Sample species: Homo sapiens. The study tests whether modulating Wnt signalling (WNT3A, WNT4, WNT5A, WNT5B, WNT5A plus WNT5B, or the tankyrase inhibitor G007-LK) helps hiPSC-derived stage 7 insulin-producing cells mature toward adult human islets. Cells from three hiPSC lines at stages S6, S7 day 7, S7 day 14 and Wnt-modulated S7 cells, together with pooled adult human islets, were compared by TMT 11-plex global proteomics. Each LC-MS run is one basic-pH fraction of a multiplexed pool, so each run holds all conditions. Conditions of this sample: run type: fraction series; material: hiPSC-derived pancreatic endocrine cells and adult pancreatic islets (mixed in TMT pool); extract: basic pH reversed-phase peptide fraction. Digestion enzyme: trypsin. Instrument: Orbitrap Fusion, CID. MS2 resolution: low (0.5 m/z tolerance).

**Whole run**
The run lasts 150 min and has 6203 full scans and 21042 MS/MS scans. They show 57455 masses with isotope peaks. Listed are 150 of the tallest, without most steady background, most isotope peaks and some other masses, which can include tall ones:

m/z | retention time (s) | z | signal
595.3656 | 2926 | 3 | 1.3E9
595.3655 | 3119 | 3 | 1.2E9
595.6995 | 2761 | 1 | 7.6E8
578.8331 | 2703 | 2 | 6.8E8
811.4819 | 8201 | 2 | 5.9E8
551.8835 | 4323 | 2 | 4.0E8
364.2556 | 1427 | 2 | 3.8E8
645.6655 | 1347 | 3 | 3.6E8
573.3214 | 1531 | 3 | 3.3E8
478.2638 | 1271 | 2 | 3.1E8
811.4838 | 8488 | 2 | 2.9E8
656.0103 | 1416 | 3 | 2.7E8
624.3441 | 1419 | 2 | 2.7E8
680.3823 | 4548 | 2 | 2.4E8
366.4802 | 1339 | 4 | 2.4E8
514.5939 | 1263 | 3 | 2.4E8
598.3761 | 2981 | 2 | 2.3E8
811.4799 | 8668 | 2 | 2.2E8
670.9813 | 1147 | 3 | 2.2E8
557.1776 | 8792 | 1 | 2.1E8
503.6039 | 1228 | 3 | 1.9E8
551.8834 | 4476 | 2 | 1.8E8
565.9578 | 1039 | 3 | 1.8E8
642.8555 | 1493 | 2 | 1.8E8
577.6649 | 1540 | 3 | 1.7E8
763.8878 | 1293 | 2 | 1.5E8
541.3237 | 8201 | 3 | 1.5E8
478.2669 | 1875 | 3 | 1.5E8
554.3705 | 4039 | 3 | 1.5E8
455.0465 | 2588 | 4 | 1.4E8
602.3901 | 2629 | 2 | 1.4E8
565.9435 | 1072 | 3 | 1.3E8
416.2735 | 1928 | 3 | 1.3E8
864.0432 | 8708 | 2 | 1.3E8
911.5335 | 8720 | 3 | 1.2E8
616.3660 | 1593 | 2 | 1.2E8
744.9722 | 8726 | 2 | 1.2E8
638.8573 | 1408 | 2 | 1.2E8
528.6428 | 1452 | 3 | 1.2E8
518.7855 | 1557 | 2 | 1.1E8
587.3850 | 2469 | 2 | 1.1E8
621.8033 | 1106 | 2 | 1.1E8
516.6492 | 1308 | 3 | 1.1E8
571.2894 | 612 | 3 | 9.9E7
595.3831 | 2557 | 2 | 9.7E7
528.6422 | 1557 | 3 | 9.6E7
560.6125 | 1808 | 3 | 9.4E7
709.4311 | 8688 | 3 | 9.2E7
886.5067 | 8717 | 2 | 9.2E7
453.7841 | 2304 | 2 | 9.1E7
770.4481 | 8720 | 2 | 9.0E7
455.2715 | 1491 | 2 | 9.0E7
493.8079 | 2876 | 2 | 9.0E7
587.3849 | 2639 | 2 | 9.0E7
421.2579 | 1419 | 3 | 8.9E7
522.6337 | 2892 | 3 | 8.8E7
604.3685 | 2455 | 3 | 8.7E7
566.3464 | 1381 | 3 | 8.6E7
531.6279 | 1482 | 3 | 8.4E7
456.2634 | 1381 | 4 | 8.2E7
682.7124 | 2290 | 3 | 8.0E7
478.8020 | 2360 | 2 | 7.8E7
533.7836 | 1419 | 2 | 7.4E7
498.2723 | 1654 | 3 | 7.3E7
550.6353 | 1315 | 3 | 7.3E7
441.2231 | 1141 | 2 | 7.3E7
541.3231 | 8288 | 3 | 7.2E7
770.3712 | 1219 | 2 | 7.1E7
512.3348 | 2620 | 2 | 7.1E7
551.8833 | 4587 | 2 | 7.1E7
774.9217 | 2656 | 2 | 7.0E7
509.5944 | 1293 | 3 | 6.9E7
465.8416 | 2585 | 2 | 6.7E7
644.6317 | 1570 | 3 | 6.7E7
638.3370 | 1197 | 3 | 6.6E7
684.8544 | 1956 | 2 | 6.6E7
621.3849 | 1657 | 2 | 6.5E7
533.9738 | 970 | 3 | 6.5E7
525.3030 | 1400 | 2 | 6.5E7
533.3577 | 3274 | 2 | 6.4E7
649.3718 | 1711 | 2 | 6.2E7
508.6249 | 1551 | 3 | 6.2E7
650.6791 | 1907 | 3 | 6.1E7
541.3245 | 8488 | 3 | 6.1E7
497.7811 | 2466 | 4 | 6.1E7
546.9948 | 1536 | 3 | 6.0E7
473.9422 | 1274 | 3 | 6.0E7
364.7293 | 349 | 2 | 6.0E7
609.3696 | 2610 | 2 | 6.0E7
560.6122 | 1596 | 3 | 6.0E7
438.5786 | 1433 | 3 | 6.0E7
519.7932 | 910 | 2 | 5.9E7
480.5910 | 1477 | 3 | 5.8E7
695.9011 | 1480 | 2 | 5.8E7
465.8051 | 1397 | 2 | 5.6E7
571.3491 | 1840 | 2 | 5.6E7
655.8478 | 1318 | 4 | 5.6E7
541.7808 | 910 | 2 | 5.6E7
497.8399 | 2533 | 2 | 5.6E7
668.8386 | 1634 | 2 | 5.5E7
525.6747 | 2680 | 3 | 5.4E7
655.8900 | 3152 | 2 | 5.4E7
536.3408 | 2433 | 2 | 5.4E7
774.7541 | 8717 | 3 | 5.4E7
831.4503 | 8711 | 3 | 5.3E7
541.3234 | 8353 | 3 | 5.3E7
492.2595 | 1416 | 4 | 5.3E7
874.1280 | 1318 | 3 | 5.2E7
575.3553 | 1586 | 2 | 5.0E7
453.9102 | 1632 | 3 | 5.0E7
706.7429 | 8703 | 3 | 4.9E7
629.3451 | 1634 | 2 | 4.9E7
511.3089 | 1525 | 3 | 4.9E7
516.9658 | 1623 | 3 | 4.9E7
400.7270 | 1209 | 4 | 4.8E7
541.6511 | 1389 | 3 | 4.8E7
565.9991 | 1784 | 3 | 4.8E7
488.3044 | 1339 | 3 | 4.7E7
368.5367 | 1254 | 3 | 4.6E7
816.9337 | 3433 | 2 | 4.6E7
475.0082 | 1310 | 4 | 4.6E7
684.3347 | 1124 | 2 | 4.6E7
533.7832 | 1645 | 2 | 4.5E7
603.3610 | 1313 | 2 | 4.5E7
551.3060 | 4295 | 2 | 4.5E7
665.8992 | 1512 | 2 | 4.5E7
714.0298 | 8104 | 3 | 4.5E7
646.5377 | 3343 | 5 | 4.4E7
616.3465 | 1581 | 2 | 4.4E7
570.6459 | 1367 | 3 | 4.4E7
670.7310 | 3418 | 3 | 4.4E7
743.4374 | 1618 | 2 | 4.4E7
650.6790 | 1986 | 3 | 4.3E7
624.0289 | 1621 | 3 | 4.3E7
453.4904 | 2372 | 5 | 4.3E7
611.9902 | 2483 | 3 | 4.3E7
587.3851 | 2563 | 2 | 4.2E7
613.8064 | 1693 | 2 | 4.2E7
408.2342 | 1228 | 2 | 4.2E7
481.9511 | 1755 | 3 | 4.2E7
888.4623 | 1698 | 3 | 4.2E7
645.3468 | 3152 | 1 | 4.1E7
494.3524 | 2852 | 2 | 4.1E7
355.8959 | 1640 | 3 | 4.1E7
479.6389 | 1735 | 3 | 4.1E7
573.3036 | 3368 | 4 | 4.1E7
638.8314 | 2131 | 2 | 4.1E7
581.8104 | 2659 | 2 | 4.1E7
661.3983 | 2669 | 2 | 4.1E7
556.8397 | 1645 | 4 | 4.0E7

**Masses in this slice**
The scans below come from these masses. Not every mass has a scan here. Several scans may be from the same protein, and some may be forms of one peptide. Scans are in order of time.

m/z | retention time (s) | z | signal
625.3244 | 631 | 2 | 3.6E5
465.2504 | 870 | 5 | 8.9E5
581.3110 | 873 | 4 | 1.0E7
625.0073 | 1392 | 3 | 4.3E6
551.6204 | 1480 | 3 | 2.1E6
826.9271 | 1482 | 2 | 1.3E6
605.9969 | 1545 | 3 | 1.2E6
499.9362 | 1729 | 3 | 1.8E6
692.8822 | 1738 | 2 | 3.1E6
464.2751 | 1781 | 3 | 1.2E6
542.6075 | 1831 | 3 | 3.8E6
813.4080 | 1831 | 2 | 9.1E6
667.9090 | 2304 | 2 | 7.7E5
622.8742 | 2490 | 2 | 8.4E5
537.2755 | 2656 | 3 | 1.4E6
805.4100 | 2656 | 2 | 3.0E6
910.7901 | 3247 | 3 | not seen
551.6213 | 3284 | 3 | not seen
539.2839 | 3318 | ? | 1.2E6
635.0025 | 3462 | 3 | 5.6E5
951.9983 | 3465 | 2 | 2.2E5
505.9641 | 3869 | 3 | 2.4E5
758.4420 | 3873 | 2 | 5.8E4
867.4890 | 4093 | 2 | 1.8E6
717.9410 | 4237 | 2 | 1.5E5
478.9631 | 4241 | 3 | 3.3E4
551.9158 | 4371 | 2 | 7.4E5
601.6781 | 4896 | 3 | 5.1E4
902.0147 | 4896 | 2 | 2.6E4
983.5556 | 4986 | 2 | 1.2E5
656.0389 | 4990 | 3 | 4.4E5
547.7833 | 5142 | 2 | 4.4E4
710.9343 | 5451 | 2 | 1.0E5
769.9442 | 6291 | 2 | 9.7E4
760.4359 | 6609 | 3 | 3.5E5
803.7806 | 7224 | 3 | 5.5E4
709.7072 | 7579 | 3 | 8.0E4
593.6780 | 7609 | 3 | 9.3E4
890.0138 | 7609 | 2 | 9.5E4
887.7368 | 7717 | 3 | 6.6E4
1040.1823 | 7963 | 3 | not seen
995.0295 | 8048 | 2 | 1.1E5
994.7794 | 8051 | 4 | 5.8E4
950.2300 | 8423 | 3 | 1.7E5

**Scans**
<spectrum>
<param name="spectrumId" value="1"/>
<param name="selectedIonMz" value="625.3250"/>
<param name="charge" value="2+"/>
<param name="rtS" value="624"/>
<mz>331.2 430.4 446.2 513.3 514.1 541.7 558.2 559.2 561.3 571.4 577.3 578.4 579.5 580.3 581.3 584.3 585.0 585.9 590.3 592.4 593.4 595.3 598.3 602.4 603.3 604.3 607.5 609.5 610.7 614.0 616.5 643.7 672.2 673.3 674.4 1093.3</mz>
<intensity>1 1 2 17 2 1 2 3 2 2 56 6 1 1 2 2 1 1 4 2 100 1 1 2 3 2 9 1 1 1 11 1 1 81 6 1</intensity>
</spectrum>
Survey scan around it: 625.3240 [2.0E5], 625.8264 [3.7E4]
Plausible peptides:
* [TMT6plex]-TVQDPM[Oxidation]TGR 0.98
Source protein: Ribosome biogenesis protein BOP1 (BOP1, Q14137)
Annotation:
673.3 b4
577.3 y5
616.5 p-18(2+)
674.4 b4 13C
578.4 y5 13C
559.2 y5-18

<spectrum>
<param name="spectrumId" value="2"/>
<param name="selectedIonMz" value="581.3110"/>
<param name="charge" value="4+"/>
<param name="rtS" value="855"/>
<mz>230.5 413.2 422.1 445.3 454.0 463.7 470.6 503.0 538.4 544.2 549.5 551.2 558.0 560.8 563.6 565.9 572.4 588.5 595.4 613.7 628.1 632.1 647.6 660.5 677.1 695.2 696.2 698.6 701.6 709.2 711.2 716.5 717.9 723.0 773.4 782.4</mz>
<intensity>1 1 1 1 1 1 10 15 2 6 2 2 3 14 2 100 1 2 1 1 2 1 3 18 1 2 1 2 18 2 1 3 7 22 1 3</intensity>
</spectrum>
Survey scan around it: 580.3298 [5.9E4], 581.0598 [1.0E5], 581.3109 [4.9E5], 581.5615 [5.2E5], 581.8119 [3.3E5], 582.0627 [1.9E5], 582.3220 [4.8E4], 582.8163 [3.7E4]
Plausible peptides:
* [TMT6plex]-RPM[Oxidation]EEDGEEK[TMT6plex]SPSK[TMT6plex] 0.99
Source protein: Interleukin enhancer-binding factor 3 (ILF3, Q12906)
Annotation:
660.5 y8(2+)
503.0 y5(2+)
717.9 y9(2+)
647.6 y4
782.4 y10(2+)

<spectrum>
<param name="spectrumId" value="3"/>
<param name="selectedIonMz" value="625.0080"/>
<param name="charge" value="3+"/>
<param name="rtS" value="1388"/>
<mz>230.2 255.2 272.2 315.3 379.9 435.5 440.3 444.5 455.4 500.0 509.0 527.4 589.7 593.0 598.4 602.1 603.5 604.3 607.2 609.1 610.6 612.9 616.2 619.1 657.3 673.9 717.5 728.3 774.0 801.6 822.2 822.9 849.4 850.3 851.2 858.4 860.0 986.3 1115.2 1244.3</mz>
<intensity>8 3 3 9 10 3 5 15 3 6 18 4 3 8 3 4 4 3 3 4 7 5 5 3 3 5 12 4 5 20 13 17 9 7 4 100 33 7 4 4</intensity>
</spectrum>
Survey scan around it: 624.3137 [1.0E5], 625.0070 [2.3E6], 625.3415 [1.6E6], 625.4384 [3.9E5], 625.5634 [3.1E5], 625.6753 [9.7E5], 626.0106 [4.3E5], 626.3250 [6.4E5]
Plausible peptides:
* [TMT6plex]-PLSSGGEEEEK[TMT6plex]PR 0.99
Source protein: Cell cycle and apoptosis regulator protein 2 (CCAR2, Q8N163)
Annotation:
801.6 b11(2+)
509.0 y6(2+) or b3-18
444.5 y5(2+)
717.5 y11(2+)
379.9 y4(2+)
315.3 y3(2+)
986.3 b8
673.9 y10(2+)
440.3 b2
774.0 y12(2+)
1244.3 b10
728.3 b6
619.1 p-18(3+)

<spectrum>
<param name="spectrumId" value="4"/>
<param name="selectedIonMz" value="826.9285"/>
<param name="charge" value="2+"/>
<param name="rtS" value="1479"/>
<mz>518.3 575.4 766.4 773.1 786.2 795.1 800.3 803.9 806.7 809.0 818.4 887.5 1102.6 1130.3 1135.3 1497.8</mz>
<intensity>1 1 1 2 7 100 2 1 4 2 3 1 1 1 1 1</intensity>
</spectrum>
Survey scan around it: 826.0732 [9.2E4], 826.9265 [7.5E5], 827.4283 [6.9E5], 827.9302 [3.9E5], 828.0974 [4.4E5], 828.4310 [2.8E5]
Plausible peptides:
* [TMT6plex]-NSSGPQSGWM[Oxidation]K[TMT6plex] 0.90
Source protein: Protein SCAF11 (SCAF11, Q99590)
Annotation:
800.3 b6
766.4 y4
887.5 b7
518.3 b3
575.4 b4

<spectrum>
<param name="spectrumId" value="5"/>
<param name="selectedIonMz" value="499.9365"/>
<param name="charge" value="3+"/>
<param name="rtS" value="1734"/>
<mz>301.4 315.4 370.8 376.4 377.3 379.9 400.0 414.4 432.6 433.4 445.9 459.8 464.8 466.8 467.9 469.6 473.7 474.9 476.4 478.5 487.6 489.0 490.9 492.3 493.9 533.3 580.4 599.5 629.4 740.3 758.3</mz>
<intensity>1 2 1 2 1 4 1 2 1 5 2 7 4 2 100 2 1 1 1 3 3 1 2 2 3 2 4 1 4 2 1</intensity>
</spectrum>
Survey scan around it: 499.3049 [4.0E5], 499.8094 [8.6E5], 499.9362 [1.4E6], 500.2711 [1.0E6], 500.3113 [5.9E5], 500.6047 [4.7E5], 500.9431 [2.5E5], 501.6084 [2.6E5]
Plausible peptides:
* [TMT6plex]-VYHEC[Carbamidomethyl]FGK[TMT6plex] 0.99
Source protein: Ski oncogene (SKI, P12755)
Annotation:
459.8 b5(2+)
433.4 y2
580.4 y3
379.9 b4(2+)
629.4 b3

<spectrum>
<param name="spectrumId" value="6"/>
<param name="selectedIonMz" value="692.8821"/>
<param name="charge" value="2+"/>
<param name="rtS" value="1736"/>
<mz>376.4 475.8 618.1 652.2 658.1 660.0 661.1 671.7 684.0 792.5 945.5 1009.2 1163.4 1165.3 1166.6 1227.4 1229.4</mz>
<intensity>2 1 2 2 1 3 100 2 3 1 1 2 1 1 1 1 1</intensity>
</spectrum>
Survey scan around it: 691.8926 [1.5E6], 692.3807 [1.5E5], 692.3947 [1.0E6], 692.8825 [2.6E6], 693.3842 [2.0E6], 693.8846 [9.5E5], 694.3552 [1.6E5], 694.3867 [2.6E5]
Plausible peptides:
* [TMT6plex]-SM[Oxidation]ESVMVK[TMT6plex] 0.80
* [TMT6plex]-SMESVM[Oxidation]VK[TMT6plex] 0.10
These differ only in where the modification sits.
Source protein: DNA-directed RNA polymerase II subunit RPB1 (POLR2A, P24928)
Annotation, assuming the first:
684.0 p-18(2+)
376.4 y1
652.2 a4

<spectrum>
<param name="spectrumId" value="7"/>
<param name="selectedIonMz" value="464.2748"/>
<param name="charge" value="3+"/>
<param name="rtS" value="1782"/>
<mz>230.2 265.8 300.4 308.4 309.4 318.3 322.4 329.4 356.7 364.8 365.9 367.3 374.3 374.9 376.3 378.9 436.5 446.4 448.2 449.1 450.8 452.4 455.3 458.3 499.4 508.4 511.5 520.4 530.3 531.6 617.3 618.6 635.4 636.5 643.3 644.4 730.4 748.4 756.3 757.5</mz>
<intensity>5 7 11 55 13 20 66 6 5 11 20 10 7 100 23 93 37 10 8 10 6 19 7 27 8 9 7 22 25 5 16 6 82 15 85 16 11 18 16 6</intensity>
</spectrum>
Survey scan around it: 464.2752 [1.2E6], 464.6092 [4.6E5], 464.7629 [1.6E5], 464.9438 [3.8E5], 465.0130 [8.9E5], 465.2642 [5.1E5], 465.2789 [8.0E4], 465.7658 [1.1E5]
Plausible peptides:
* [TMT6plex]-HYILN[Deamidated]GSK[TMT6plex] 0.99
Source protein: Complex I assembly factor ACAD9, mitochondrial (ACAD9, Q9H845) (or a close relative)
Annotation:
374.9 y5(2+)
378.9 b4(2+)
643.3 b3
635.4 y4
322.4 b3(2+)
436.5 b5(2+)
458.3 p-18(3+)
530.3 b2
376.3 y1
520.4 y3
318.3 y4(2+)
365.9 y5-18(2+)
748.4 y5
644.4 b3 13C
617.3 y4-18
636.5 y4 13C
367.3 b1
508.4 b7(2+)
499.4 b7-18(2+)
265.8 b2(2+)

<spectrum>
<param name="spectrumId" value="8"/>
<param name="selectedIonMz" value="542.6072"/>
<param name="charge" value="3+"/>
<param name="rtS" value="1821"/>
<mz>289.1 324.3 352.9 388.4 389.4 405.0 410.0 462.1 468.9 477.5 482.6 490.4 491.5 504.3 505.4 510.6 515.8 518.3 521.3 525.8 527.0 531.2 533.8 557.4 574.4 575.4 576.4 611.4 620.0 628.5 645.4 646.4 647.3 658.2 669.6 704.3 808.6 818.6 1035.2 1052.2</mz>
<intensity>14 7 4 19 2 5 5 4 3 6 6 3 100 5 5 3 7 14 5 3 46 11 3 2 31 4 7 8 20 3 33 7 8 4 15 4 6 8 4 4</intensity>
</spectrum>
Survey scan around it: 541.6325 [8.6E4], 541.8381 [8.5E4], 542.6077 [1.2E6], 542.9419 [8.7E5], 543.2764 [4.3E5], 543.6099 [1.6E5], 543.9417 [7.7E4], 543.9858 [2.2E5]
Plausible peptides:
* [TMT6plex]-GM[Oxidation]AAAGNYAWVNR 0.99
Source protein: RNA-splicing ligase RtcB homolog (RTCB, Q9Y3I0)
Annotation:
491.5 b8(2+)
527.0 b9(2+)
645.4 y5
574.4 y4
620.0 b10(2+)
388.4 y3
669.6 b11(2+)
289.1 b4(2+)
818.6 b7
647.3 b5
576.4 b4
646.4 y5 13C
808.6 y6
477.5 a3
410.0 b7(2+)
505.4 b3
405.0 y6(2+)
352.9 b6(2+)
575.4 y4 13C
462.1 y7(2+)
490.4 y8(2+)
628.5 y5-17
389.4 y3 13C
557.4 y4-17

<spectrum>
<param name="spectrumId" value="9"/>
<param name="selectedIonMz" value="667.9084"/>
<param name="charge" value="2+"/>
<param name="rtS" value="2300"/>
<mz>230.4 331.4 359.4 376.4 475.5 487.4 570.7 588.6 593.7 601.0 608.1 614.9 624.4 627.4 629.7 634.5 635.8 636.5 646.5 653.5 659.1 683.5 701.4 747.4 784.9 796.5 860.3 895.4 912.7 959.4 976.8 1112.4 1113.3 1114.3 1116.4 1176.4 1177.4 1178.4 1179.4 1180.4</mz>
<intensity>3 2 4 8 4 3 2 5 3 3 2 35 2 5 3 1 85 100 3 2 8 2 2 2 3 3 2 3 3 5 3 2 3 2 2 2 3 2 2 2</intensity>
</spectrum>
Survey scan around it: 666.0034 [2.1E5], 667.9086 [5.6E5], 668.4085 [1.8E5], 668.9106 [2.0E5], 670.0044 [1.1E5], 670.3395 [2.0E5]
Plausible peptides:
* [TMT6plex]-EQM[Oxidation]ILVK[TMT6plex] 0.90
Source protein: Conserved oligomeric Golgi complex subunit 7 (COG7, P83436)
Annotation:
376.4 y1
659.1 p-18(2+)
588.6 y3
475.5 y2
976.8 y6
487.4 b2
570.7 y3-18

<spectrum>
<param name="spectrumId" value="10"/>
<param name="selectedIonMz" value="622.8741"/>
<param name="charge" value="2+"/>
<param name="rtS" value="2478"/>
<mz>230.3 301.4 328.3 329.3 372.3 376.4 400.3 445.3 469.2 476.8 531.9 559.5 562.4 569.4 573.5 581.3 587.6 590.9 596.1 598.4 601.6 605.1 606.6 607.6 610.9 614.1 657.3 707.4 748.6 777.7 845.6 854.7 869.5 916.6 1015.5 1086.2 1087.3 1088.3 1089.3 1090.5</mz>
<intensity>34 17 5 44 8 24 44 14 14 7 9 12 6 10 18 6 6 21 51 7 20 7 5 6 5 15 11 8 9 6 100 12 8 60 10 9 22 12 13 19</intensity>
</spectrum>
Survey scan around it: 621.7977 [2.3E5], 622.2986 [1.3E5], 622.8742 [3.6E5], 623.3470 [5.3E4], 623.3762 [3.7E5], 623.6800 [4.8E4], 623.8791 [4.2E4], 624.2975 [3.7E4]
Plausible peptides:
* [TMT6plex]-VAPEGWK[TMT6plex] 0.99
Source protein: Tyrosine-protein phosphatase non-receptor type 13 (PTPN13, Q12923)
Annotation:
845.6 y5
916.6 y6
400.3 b2
329.3 b1
376.4 y1
301.4 a1
614.1 p-18(2+)
748.6 y4
372.3 a2
869.5 b6
598.4 a4
562.4 y2

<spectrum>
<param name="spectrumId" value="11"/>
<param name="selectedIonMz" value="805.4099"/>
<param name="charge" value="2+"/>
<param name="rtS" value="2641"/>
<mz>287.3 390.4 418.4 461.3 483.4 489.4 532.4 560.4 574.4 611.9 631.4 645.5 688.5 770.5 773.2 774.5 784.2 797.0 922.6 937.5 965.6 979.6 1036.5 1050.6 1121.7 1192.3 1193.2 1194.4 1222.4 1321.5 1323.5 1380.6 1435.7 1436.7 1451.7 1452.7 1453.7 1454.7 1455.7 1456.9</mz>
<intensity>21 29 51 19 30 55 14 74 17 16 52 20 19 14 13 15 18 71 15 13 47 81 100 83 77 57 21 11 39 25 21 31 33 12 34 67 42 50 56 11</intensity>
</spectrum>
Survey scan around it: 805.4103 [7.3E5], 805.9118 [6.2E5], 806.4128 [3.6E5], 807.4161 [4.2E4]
Compared with scan 8, this peptide measures about 15.99 Da lighter. Recurring here: scan 8's y4 and y5. Shifted by that mass: that scan's b3 to 489.4, b4 to 560.4, b5 to 631.4.
Plausible peptides:
* [TMT6plex]-GMAAAGNYAWVNR 0.99
Source protein: RNA-splicing ligase RtcB homolog (RTCB, Q9Y3I0)
Annotation:
1036.5 b9
1050.6 y9
979.6 y8
1121.7 y10
560.4 b4
489.4 b3
631.4 b5
418.4 b2
965.6 b8
1435.7 b12
390.4 a2
1321.5 b11
287.3 b1
1323.5 y12
645.5 y5
688.5 b6
461.3 a3
574.4 y4
922.6 y7
774.5 a7
532.4 a4
937.5 a8
1436.7 b12 13C

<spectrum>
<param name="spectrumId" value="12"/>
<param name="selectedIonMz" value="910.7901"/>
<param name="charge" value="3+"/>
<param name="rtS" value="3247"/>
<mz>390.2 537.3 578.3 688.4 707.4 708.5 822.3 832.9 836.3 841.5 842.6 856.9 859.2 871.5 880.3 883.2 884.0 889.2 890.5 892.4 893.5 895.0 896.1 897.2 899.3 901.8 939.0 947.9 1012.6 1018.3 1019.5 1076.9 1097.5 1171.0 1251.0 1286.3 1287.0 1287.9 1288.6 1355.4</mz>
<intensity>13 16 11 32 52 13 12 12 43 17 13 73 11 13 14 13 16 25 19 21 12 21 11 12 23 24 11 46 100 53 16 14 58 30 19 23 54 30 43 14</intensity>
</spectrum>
Plausible peptides:
* [TMT6plex]-C[Carbamidomethyl]FPSDETC[Carbamidomethyl]EK[TMT6plex]PVDETTK[TMT6plex] 0.99
Source protein: WD repeat-containing protein 44 (WDR44, Q5JSH3)
Annotation:
1012.6 b13(2+)
856.9 b10(2+)
1097.5 y15(2+)
1018.3 y7
707.4 y4
947.9 y12(2+)
836.3 b5
688.4 y8(2+)
1171.0 y16(2+)
1019.5 y7 13C
537.3 b2
1355.4 b9
1076.9 b14(2+)
708.5 y4 13C
390.2 b1
883.2 y11(2+)
822.3 y5
832.9 y10(2+)
578.3 y3
939.0 y12-18(2+)

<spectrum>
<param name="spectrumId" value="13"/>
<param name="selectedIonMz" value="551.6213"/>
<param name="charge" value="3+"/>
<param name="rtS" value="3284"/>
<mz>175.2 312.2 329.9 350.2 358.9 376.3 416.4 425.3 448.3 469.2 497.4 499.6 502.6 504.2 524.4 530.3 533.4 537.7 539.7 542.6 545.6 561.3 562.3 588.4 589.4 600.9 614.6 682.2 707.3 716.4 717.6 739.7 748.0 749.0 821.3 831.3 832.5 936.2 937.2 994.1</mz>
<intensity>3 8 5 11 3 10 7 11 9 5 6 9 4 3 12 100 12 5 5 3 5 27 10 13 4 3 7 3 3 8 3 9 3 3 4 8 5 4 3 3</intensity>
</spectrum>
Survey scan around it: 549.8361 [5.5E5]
Plausible peptides: no confident match

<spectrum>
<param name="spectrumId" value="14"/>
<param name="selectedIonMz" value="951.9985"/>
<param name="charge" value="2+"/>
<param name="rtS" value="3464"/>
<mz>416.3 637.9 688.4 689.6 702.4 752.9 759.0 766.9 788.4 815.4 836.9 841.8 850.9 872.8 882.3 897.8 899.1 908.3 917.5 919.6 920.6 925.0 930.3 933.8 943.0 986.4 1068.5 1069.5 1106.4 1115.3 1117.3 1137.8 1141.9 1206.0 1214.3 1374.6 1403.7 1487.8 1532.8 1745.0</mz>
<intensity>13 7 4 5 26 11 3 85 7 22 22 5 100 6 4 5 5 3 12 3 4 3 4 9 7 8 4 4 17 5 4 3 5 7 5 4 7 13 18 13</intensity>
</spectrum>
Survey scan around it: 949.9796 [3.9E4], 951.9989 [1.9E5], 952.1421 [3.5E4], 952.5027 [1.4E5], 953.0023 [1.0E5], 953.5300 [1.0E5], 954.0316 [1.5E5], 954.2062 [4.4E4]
Plausible peptides:
* [TMT6plex]-ADSWVEK[TMT6plex]EEPAPS 0.99
Source protein: Cell cycle and apoptosis regulator protein 2 (CCAR2, Q8N163)
Annotation:
850.9 b11(2+)
766.9 b9(2+)
702.4 b8(2+)
815.4 b10(2+)
1532.8 b9
1487.8 y11
416.3 b2
917.5 b6
943.0 p-18(2+)
1403.7 b8
788.4 b5
637.9 b7(2+)

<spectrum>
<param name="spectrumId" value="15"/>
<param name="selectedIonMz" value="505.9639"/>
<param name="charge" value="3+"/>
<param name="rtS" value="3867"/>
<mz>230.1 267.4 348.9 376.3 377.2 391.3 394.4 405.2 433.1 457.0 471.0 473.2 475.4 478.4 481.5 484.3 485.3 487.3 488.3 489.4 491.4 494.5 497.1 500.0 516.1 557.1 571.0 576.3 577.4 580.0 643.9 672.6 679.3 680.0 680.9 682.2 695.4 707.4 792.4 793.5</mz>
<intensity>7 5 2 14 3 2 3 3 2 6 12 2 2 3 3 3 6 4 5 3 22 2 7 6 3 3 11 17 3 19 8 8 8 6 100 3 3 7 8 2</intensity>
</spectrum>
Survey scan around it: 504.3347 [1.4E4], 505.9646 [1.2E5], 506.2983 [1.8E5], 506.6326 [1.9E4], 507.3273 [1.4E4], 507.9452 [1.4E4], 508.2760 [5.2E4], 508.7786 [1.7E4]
Plausible peptides:
* [TMT6plex]-FRYLMAEK[TMT6plex] 0.99
Source protein: L-lactate dehydrogenase B chain (LDHB, P07195)
Annotation:
576.3 y3
376.3 y1
471.0 b5(2+)
571.0 b7(2+)
679.3 b3-17
792.4 b4-17
707.4 y4
487.3 y2-18
405.2 b4(2+)
577.4 y3 13C
793.5 b4-17 13C

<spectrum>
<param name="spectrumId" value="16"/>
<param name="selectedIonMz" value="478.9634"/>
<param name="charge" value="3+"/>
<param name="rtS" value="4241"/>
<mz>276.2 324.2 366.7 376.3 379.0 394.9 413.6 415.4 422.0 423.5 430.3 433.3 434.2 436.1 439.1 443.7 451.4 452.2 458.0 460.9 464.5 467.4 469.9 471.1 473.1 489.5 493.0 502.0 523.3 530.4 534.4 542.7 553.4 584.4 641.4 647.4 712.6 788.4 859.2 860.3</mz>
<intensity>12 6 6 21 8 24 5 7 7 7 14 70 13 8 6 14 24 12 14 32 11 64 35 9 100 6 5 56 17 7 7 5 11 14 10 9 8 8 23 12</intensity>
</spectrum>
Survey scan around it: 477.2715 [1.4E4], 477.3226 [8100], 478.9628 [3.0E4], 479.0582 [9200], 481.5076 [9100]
Plausible peptides:
* [TMT6plex]-AQVLM[Oxidation]LTGK[TMT6plex] 0.99
Source protein: Tetratricopeptide repeat protein 5 (TTC5, Q8N0Z6)
Annotation:
473.1 p-18(3+)
433.3 y2
502.0 b7(2+)
451.4 b6(2+)
394.9 b5(2+)
376.3 y1
434.2 y2 13C
641.4 b4
647.4 y4
788.4 b5
530.4 b8(2+)
415.4 y2-18
534.4 y3
324.2 y4(2+)
493.0 b7-18(2+)

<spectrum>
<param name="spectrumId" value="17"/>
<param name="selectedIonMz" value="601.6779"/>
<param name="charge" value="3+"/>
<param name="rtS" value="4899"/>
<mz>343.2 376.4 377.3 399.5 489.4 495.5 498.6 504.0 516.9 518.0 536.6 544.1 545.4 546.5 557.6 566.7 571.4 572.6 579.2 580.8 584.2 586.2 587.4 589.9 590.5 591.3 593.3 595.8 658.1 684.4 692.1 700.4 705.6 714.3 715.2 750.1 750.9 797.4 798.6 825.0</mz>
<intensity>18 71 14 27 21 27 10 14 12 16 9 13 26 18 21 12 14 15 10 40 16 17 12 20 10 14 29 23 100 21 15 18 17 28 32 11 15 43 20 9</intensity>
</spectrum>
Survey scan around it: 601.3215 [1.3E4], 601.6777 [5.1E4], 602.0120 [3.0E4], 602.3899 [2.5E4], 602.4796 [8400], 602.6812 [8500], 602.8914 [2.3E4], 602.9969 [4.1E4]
Plausible peptides:
* [TMT6plex]-NVQLIC[Carbamidomethyl]EGNGLK[TMT6plex] 0.99
Source protein: Kinesin-associated protein 3 (KIFAP3, Q92845)
Annotation:
658.1 b10(2+)
376.4 y1
797.4 b5
714.3 b11(2+)
595.8 p-18(3+)
489.4 y2
684.4 b4
798.6 b5 13C
700.4 y5-17
572.6 b8(2+)
504.0 y7(2+)
571.4 b3
377.3 y1 13C
544.1 b7(2+)

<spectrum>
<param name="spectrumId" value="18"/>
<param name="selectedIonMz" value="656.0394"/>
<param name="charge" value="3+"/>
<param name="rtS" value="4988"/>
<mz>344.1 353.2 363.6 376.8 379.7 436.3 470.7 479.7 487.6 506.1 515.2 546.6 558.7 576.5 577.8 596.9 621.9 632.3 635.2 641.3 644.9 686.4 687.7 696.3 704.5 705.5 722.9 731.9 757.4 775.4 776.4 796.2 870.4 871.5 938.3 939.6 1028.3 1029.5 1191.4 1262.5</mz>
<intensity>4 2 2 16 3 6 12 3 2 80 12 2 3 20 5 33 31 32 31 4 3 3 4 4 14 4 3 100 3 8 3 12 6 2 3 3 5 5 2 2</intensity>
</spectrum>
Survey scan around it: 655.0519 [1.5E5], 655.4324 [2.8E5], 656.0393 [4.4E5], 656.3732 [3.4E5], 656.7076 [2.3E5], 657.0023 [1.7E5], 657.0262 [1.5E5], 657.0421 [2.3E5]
Plausible peptides:
* [TMT6plex]-ISQQALSAYAQAEK[TMT6plex] 0.99
Source protein: Tetratricopeptide repeat protein 5 (TTC5, Q8N0Z6)
Annotation:
506.1 b8-18(2+)
632.3 b10(2+)
576.5 y3
704.5 y4
796.2 b13(2+)
515.2 b8(2+)
470.7 b7-18(2+) or b7-17(2+)
775.4 y5
870.4 b6
705.5 y4 13C
776.4 y5 13C
939.6 b7-18
938.3 y6
871.5 b6 13C

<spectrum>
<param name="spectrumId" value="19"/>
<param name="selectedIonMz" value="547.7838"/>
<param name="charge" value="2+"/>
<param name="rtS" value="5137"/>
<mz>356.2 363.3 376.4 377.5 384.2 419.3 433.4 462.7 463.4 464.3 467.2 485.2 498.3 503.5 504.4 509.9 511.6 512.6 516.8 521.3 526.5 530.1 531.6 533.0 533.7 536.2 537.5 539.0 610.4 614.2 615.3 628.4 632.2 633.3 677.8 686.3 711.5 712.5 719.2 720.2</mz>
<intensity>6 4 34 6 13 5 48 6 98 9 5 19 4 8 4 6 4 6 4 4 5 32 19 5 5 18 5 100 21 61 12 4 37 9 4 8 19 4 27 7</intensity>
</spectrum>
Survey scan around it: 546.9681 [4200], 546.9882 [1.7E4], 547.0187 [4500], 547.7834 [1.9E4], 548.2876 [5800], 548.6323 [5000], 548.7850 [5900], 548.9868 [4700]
Plausible peptides: unknown

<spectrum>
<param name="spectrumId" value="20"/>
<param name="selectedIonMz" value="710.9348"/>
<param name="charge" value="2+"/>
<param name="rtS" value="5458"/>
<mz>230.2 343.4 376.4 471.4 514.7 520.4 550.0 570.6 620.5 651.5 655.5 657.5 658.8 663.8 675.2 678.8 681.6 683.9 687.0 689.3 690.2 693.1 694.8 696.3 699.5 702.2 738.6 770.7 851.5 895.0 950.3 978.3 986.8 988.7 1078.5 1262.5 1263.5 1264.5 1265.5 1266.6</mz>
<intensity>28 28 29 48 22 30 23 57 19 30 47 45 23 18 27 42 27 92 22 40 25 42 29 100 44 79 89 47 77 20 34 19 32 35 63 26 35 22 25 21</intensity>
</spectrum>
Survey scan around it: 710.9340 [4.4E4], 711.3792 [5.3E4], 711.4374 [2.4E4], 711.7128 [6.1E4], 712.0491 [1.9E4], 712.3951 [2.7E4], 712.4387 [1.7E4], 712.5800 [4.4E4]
Plausible peptides:
* [TMT6plex]-IQVLSMSGK[TMT6plex] 0.99
Source protein: Mitochondrial ornithine transporter 1 (SLC25A15, Q9Y619)
Annotation:
738.6 y5
702.2 p-18(2+)
851.5 y6
1078.5 y8
570.6 b3
471.4 b2
770.7 b5
988.7 b7
520.4 y3
651.5 y4
376.4 y1
343.4 b1

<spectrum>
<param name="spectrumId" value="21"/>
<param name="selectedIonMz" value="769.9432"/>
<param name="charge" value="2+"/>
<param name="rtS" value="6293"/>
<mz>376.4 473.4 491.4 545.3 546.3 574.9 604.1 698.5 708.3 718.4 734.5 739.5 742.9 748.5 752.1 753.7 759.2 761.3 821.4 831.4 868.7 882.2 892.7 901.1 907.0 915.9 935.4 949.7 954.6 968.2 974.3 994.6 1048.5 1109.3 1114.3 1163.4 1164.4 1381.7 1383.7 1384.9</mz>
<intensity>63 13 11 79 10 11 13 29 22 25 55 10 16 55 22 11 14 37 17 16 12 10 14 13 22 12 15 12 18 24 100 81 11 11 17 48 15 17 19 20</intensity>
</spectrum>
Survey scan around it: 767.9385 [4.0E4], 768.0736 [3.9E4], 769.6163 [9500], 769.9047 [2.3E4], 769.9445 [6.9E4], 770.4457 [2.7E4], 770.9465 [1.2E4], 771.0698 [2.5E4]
Plausible peptides:
* [TMT6plex]-SLDYLNLDK[TMT6plex] 0.99
Source protein: Macrophage immunometabolism regulator (MACIR, Q96GV9)
Annotation:
994.6 y6
545.3 b3
376.4 y1
1163.4 b8
761.3 p-18(2+)
718.4 y4
708.3 b4
821.4 b5
831.4 y5
1164.4 b8 13C
935.4 b6
1048.5 b7
491.4 y2
546.3 b3 13C

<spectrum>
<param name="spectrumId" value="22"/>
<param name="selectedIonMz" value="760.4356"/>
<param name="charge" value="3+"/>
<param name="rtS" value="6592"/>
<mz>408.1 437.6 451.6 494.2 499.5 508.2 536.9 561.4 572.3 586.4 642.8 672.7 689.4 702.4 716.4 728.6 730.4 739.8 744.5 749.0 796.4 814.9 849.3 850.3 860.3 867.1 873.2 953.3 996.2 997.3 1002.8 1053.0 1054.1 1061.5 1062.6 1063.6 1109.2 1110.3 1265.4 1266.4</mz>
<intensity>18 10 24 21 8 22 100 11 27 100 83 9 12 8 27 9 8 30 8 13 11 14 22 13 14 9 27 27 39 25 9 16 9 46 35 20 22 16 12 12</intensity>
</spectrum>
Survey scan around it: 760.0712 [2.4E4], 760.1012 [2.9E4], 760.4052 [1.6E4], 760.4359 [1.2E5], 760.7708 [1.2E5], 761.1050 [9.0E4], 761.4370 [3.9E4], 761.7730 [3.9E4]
Plausible peptides:
* [TMT6plex]-K[TMT6plex]VQSLGVLFC[Carbamidomethyl]QGEVTR 0.99
Source protein: FAD-dependent oxidoreductase domain-containing protein 1 (FOXRED1, Q96CU9)
Annotation:
586.4 b7(2+)
642.8 b8(2+)
996.2 y8
716.4 b9(2+)
953.3 b13(2+)
997.3 y8 13C
849.3 y7
1109.2 y9
1110.3 y9 13C
1053.0 b15(2+)
860.3 b11(2+)
850.3 y7 13C
689.4 y6
1265.4 y11
796.4 b3-18 or b10(2+)
1002.8 b14(2+)

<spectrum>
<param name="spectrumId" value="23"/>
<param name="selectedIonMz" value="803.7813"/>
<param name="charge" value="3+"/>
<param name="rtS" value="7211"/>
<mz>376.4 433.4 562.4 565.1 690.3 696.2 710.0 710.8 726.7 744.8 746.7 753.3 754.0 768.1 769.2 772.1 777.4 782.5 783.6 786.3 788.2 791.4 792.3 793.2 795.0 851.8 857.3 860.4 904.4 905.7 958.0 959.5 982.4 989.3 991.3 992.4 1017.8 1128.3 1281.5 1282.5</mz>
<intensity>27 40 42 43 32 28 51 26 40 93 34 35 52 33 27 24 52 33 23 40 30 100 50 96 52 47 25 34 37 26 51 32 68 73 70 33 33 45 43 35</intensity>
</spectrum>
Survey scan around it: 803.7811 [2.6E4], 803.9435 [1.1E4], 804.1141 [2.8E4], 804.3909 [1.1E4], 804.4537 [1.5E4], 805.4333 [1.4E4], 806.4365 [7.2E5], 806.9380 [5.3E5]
Plausible peptides:
* [TMT6plex]-IC[Carbamidomethyl]PQETPLLHSLTQEGK[TMT6plex] 0.99
Source protein: Protein Shroom2 (SHROOM2, Q13796)
Annotation:
791.4 y5
989.3 b15(2+)
991.3 y7
777.4 y12(2+)
710.0 b10(2+)
792.3 y5 13C
1128.3 y8
565.1 y8(2+)
1281.5 b9
562.4 y3
726.7 y11(2+)
433.4 y2
904.4 y6
753.3 b11(2+)
1282.5 b9 13C
860.4 b13(2+)
992.4 y7 13C
1017.8 b16(2+)
690.3 y4
376.4 y1
905.7 y14(2+)
857.3 b5

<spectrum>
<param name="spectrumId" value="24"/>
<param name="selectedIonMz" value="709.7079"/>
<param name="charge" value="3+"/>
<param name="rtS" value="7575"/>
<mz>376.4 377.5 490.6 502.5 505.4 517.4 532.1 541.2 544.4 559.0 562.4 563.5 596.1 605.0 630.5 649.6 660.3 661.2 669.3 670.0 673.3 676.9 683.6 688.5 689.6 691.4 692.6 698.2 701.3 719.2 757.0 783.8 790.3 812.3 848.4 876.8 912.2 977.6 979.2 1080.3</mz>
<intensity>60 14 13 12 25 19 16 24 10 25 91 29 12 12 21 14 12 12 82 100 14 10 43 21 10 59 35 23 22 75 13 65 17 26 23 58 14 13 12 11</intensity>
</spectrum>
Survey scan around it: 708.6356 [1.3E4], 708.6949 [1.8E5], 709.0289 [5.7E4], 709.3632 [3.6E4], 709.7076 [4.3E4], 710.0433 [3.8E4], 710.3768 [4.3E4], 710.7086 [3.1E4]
Plausible peptides:
* [TMT6plex]-STVIAM[Oxidation]MTQEVEGEK[TMT6plex] 0.80
* [TMT6plex]-STVIAMM[Oxidation]TQEVEGEK[TMT6plex] 0.15
These differ only in where the modification sits.
Source protein: Tyrosine-protein phosphatase non-receptor type 13 (PTPN13, Q12923)
Annotation, assuming the first:
562.4 y3
669.3 b10(2+)
719.2 b11(2+)
783.8 b12(2+)
376.4 y1
691.4 y4
876.8 b14(2+)
683.6 b5-18
563.5 y3 13C
812.3 b13(2+)
505.4 y2
541.2 b8(2+)
848.4 b6
630.5 b4
517.4 b3
790.3 y5
377.5 y1 13C
490.6 b7(2+)
596.1 b9-18(2+)
605.0 b9(2+)
544.4 y3-18

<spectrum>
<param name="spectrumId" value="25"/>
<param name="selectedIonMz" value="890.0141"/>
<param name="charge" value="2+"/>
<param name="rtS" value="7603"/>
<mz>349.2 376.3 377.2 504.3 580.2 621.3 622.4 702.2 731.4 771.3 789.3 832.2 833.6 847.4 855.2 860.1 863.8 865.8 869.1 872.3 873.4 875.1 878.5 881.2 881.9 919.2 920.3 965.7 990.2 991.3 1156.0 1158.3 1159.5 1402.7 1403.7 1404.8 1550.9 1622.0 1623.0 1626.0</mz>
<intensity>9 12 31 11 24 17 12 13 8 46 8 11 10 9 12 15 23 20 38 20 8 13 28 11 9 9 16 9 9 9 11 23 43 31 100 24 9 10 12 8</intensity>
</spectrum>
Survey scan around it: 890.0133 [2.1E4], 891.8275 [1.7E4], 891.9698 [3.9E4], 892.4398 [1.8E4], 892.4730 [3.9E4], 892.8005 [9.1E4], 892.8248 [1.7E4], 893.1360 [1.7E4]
Plausible peptides:
* [TMT6plex]-FPFPAASTNLQK[TMT6plex] 0.99
Source protein: Nonsense-mediated mRNA decay factor SMG7 (SMG7, Q92540)
Annotation:
1403.7 b11
771.3 b5-18
377.2 b1
1402.7 y11
1404.8 b11 13C
621.3 b3
376.3 y1
881.2 p-18(2+)
504.3 y2
349.2 a1
789.3 b5
731.4 y4

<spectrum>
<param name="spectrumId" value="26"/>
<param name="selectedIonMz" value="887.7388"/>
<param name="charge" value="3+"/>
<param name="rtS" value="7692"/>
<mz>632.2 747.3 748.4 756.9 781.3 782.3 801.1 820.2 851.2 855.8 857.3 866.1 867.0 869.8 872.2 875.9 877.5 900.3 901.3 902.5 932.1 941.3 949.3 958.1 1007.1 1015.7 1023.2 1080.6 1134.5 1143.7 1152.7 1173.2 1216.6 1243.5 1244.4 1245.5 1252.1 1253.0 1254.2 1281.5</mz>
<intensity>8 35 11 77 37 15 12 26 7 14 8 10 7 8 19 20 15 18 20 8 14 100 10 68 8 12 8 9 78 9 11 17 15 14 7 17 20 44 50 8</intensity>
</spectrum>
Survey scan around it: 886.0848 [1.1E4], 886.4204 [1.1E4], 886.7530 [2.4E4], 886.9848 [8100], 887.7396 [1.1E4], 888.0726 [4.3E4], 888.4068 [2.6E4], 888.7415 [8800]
Plausible peptides:
* [TMT6plex]-SGEEDFESLASQFSDC[Carbamidomethyl]SSAK[TMT6plex], carrying a sodium ion in place of a proton (+21.982 Da) at an undetermined site 0.40
Source protein: Peptidyl-prolyl cis-trans isomerase NIMA-interacting 1 (PIN1, Q13526), if the peptide is right
Annotation:
941.3 b15(2+)
1134.5 b19-18(2+) or y8-18
958.1 y15(2+)
781.3 y5
747.3 b5
820.2 y13(2+) or b13-18(2+)
901.3 y6-17
900.3 y6-18
1173.2 y19(2+)
782.3 y5 13C
932.1 b15-18(2+)
1015.7 y16(2+)
748.4 b5 13C
1152.7 y8
1143.7 b19(2+)
902.5 y6-17 13C
632.2 b4

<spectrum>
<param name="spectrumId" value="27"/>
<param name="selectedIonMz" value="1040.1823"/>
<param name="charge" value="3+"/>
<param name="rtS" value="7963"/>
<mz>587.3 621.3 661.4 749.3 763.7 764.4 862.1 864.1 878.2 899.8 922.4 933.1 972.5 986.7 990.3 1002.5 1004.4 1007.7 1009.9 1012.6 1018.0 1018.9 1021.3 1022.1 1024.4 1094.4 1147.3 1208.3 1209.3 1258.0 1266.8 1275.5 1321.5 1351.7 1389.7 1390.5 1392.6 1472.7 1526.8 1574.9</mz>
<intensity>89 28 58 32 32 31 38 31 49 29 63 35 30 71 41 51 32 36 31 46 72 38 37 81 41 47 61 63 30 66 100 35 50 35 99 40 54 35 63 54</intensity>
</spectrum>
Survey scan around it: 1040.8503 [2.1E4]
Plausible peptides:
* [TMT6plex]-DYIQESENIASLHNQITAC[Carbamidomethyl]DAVLER 0.99
Source protein: Vacuolar protein sorting-associated protein 52 homolog (VPS52, Q8N1B4)
Annotation:
1266.8 b20(2+)
1389.7 y12
587.3 y5
986.7 b15(2+)
922.4 b14(2+)
1526.8 y13
1208.3 b8
1147.3 y10
1392.6 b10
1321.5 b9
878.2 b5
1094.4 b7
1390.5 y12 13C
862.1 y7
1275.5 y11
933.1 y8
1351.7 b22(2+)
1472.7 b24(2+)
749.3 b4
763.7 y13(2+)
864.1 y15(2+)
1209.3 b8 13C
899.8 y16(2+)
621.3 b3

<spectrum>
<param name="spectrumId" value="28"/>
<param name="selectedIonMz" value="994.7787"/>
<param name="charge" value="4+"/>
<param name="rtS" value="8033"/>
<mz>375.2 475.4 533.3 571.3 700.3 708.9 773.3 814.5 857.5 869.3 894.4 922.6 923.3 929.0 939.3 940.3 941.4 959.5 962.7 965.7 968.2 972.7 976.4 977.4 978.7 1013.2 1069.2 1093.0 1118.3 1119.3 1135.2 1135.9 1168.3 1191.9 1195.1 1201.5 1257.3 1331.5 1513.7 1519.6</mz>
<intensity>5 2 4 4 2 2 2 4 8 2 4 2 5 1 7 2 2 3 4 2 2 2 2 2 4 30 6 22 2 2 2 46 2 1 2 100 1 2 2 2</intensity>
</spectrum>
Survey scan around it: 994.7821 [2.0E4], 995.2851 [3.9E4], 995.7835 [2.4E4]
Plausible peptides:
* [TMT6plex]-VLVHPPQDGEDEPTLVQK[TMT6plex]EPVEAAPAAEPVPAST 0.90
Source protein: ATP-dependent Clp protease proteolytic subunit, mitochondrial (CLPP, Q16740)
Annotation:
1201.5 b30(3+)
1135.9 b28(3+)
1013.2 b24(3+)
1093.0 b27(3+)
857.5 b19(3+)
939.3 y10
375.2 y4
571.3 y6
978.7 b16(2+)
814.5 b18(3+)
1519.6 b24(2+)
700.3 y7
940.3 y10 13C

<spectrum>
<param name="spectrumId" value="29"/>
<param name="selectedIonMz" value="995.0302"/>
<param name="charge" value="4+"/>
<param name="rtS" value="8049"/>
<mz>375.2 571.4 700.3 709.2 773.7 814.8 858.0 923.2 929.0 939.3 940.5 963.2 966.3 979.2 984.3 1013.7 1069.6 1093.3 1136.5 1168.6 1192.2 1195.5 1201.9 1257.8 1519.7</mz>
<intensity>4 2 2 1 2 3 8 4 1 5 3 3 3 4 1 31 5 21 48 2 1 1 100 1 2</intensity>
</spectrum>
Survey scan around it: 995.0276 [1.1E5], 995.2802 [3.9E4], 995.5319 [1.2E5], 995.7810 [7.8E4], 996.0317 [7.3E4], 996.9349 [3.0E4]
Plausible peptides:
* [TMT6plex]-VLVHPPQDGEDEPTLVQK[TMT6plex]EPVEAAPAAEPVPAST via the M+1 peak 0.85
Source protein: ATP-dependent Clp protease proteolytic subunit, mitochondrial (CLPP, Q16740)
Annotation:
1013.7 b24(3+)
1093.3 b27(3+)
858.0 b19(3+)
939.3 y10
1069.6 b26(3+)
375.2 y4
923.2 b21(3+)
940.5 y10 13C
814.8 b18(3+)
571.4 y6
700.3 y7

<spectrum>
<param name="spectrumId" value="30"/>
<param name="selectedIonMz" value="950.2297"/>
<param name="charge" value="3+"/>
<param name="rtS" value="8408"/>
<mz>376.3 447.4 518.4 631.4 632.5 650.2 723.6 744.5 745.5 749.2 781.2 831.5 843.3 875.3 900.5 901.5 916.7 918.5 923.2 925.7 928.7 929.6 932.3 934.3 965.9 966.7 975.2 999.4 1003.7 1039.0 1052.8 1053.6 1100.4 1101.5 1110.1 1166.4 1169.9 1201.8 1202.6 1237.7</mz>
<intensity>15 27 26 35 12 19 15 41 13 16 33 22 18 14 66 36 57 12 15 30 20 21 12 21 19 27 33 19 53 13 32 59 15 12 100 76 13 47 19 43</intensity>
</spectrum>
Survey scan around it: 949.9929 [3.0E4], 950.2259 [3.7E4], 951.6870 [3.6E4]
Plausible peptides:
* [TMT6plex]-K[TMT6plex]AVQLTQAM[Oxidation]DTSTVGVLLAAK[TMT6plex] 0.99
Source protein: Protein transport protein Sec31A (SEC31A, O94979)
Annotation:
1110.1 b17(2+)
1166.4 b18(2+)
900.5 y7
1053.6 b16(2+)
916.7 b13-18(2+)
1003.7 b15(2+)
1201.8 b19(2+)
1237.7 b20(2+)
744.5 y5
901.5 y7 13C
631.4 y4
975.2 b14(2+)
781.2 b10(2+)
925.7 b13(2+)
447.4 y2
518.4 y3
831.5 b11(2+)
999.4 y8
650.2 b8(2+)
843.3 y6
376.3 y1
723.6 b9(2+)
1100.4 y9 or b17-18(2+)
875.3 b12(2+) or y15(2+)
745.5 y5 13C
632.5 y4 13C

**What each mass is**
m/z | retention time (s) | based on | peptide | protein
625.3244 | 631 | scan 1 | [TMT6plex]-TVQDPM[Oxidation]TGR | BOP1
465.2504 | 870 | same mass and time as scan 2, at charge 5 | [TMT6plex]-RPM[Oxidation]EEDGEEK[TMT6plex]SPSK[TMT6plex] | ILF3
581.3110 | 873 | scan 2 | [TMT6plex]-RPM[Oxidation]EEDGEEK[TMT6plex]SPSK[TMT6plex] | ILF3
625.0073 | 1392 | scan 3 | [TMT6plex]-PLSSGGEEEEK[TMT6plex]PR | CCAR2
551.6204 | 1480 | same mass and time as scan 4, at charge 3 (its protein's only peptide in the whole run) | [TMT6plex]-NSSGPQSGWM[Oxidation]K[TMT6plex] | SCAF11 (rests on one peptide)
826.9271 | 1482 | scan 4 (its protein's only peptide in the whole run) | [TMT6plex]-NSSGPQSGWM[Oxidation]K[TMT6plex] | SCAF11 (rests on one peptide)
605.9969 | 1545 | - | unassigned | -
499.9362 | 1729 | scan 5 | [TMT6plex]-VYHEC[Carbamidomethyl]FGK[TMT6plex] | SKI
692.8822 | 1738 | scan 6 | [TMT6plex]-SM[Oxidation]ESVMVK[TMT6plex] (site uncertain) | POLR2A
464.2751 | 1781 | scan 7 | [TMT6plex]-HYILN[Deamidated]GSK[TMT6plex] | ACAD9 (or a close relative)
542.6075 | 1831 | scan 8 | [TMT6plex]-GM[Oxidation]AAAGNYAWVNR | RTCB
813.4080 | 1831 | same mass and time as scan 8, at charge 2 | [TMT6plex]-GM[Oxidation]AAAGNYAWVNR | RTCB
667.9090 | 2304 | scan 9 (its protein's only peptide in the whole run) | [TMT6plex]-EQM[Oxidation]ILVK[TMT6plex] | COG7 (rests on one peptide)
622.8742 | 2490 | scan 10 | [TMT6plex]-VAPEGWK[TMT6plex] | PTPN13
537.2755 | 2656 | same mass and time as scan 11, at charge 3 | [TMT6plex]-GMAAAGNYAWVNR | RTCB
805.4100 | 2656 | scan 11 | [TMT6plex]-GMAAAGNYAWVNR | RTCB
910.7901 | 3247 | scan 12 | [TMT6plex]-C[Carbamidomethyl]FPSDETC[Carbamidomethyl]EK[TMT6plex]PVDETTK[TMT6plex] | WDR44
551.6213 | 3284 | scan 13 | unassigned | -
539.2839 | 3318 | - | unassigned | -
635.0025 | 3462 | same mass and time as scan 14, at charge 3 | [TMT6plex]-ADSWVEK[TMT6plex]EEPAPS | CCAR2
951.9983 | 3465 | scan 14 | [TMT6plex]-ADSWVEK[TMT6plex]EEPAPS | CCAR2
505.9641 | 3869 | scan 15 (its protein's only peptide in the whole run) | [TMT6plex]-FRYLMAEK[TMT6plex] | LDHB (rests on one peptide)
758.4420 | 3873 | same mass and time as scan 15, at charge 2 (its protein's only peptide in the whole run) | [TMT6plex]-FRYLMAEK[TMT6plex] | LDHB (rests on one peptide)
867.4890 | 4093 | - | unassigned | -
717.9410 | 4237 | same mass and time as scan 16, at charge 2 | [TMT6plex]-AQVLM[Oxidation]LTGK[TMT6plex] | TTC5
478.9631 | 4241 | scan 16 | [TMT6plex]-AQVLM[Oxidation]LTGK[TMT6plex] | TTC5
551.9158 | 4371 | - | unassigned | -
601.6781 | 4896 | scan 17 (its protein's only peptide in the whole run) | [TMT6plex]-NVQLIC[Carbamidomethyl]EGNGLK[TMT6plex] | KIFAP3 (rests on one peptide)
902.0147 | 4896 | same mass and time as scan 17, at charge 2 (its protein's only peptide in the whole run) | [TMT6plex]-NVQLIC[Carbamidomethyl]EGNGLK[TMT6plex] | KIFAP3 (rests on one peptide)
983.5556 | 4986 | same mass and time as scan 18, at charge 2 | [TMT6plex]-ISQQALSAYAQAEK[TMT6plex] | TTC5
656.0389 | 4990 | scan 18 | [TMT6plex]-ISQQALSAYAQAEK[TMT6plex] | TTC5
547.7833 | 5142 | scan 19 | unassigned | -
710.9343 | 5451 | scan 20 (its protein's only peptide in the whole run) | [TMT6plex]-IQVLSMSGK[TMT6plex] | SLC25A15 (rests on one peptide)
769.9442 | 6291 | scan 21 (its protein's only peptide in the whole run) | [TMT6plex]-SLDYLNLDK[TMT6plex] | MACIR (rests on one peptide)
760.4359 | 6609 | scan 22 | [TMT6plex]-K[TMT6plex]VQSLGVLFC[Carbamidomethyl]QGEVTR | FOXRED1
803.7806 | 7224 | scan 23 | [TMT6plex]-IC[Carbamidomethyl]PQETPLLHSLTQEGK[TMT6plex] | SHROOM2
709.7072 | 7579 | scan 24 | [TMT6plex]-STVIAM[Oxidation]MTQEVEGEK[TMT6plex] (site uncertain) | PTPN13
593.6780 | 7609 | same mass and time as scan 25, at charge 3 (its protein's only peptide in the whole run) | [TMT6plex]-FPFPAASTNLQK[TMT6plex] | SMG7 (rests on one peptide)
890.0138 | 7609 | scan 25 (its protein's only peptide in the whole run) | [TMT6plex]-FPFPAASTNLQK[TMT6plex] | SMG7 (rests on one peptide)
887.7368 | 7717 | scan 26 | [TMT6plex]-SGEEDFESLASQFSDC[Carbamidomethyl]SSAK[TMT6plex] with a sodium ion in place of a proton (+21.982 Da) (unlocalised) (only a guess) | PIN1, if the peptide is right
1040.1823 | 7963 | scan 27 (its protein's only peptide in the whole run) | [TMT6plex]-DYIQESENIASLHNQITAC[Carbamidomethyl]DAVLER | VPS52 (rests on one peptide)
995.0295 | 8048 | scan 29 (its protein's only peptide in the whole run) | [TMT6plex]-VLVHPPQDGEDEPTLVQK[TMT6plex]EPVEAAPAAEPVPAST via the M+1 peak | CLPP (rests on one peptide)
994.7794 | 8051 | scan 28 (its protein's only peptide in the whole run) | [TMT6plex]-VLVHPPQDGEDEPTLVQK[TMT6plex]EPVEAAPAAEPVPAST | CLPP (rests on one peptide)
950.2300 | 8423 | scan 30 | [TMT6plex]-K[TMT6plex]AVQLTQAM[Oxidation]DTSTVGVLLAAK[TMT6plex] | SEC31A

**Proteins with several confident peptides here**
- Scans 3 and 14: 2 peptides of Cell cycle and apoptosis regulator protein 2 (CCAR2, Q8N163). These scans cover residues 624-636 and 910-922 of its 923 residues.
- Scans 10 and 24: 2 peptides of Tyrosine-protein phosphatase non-receptor type 13 (PTPN13, Q12923). These scans cover residues 635-641 and 2302-2316 of its 2485 residues.
- Scans 16 and 18: 2 peptides of Tetratricopeptide repeat protein 5 (TTC5, Q8N0Z6). These scans cover residues 68-76 and 202-215 of its 440 residues.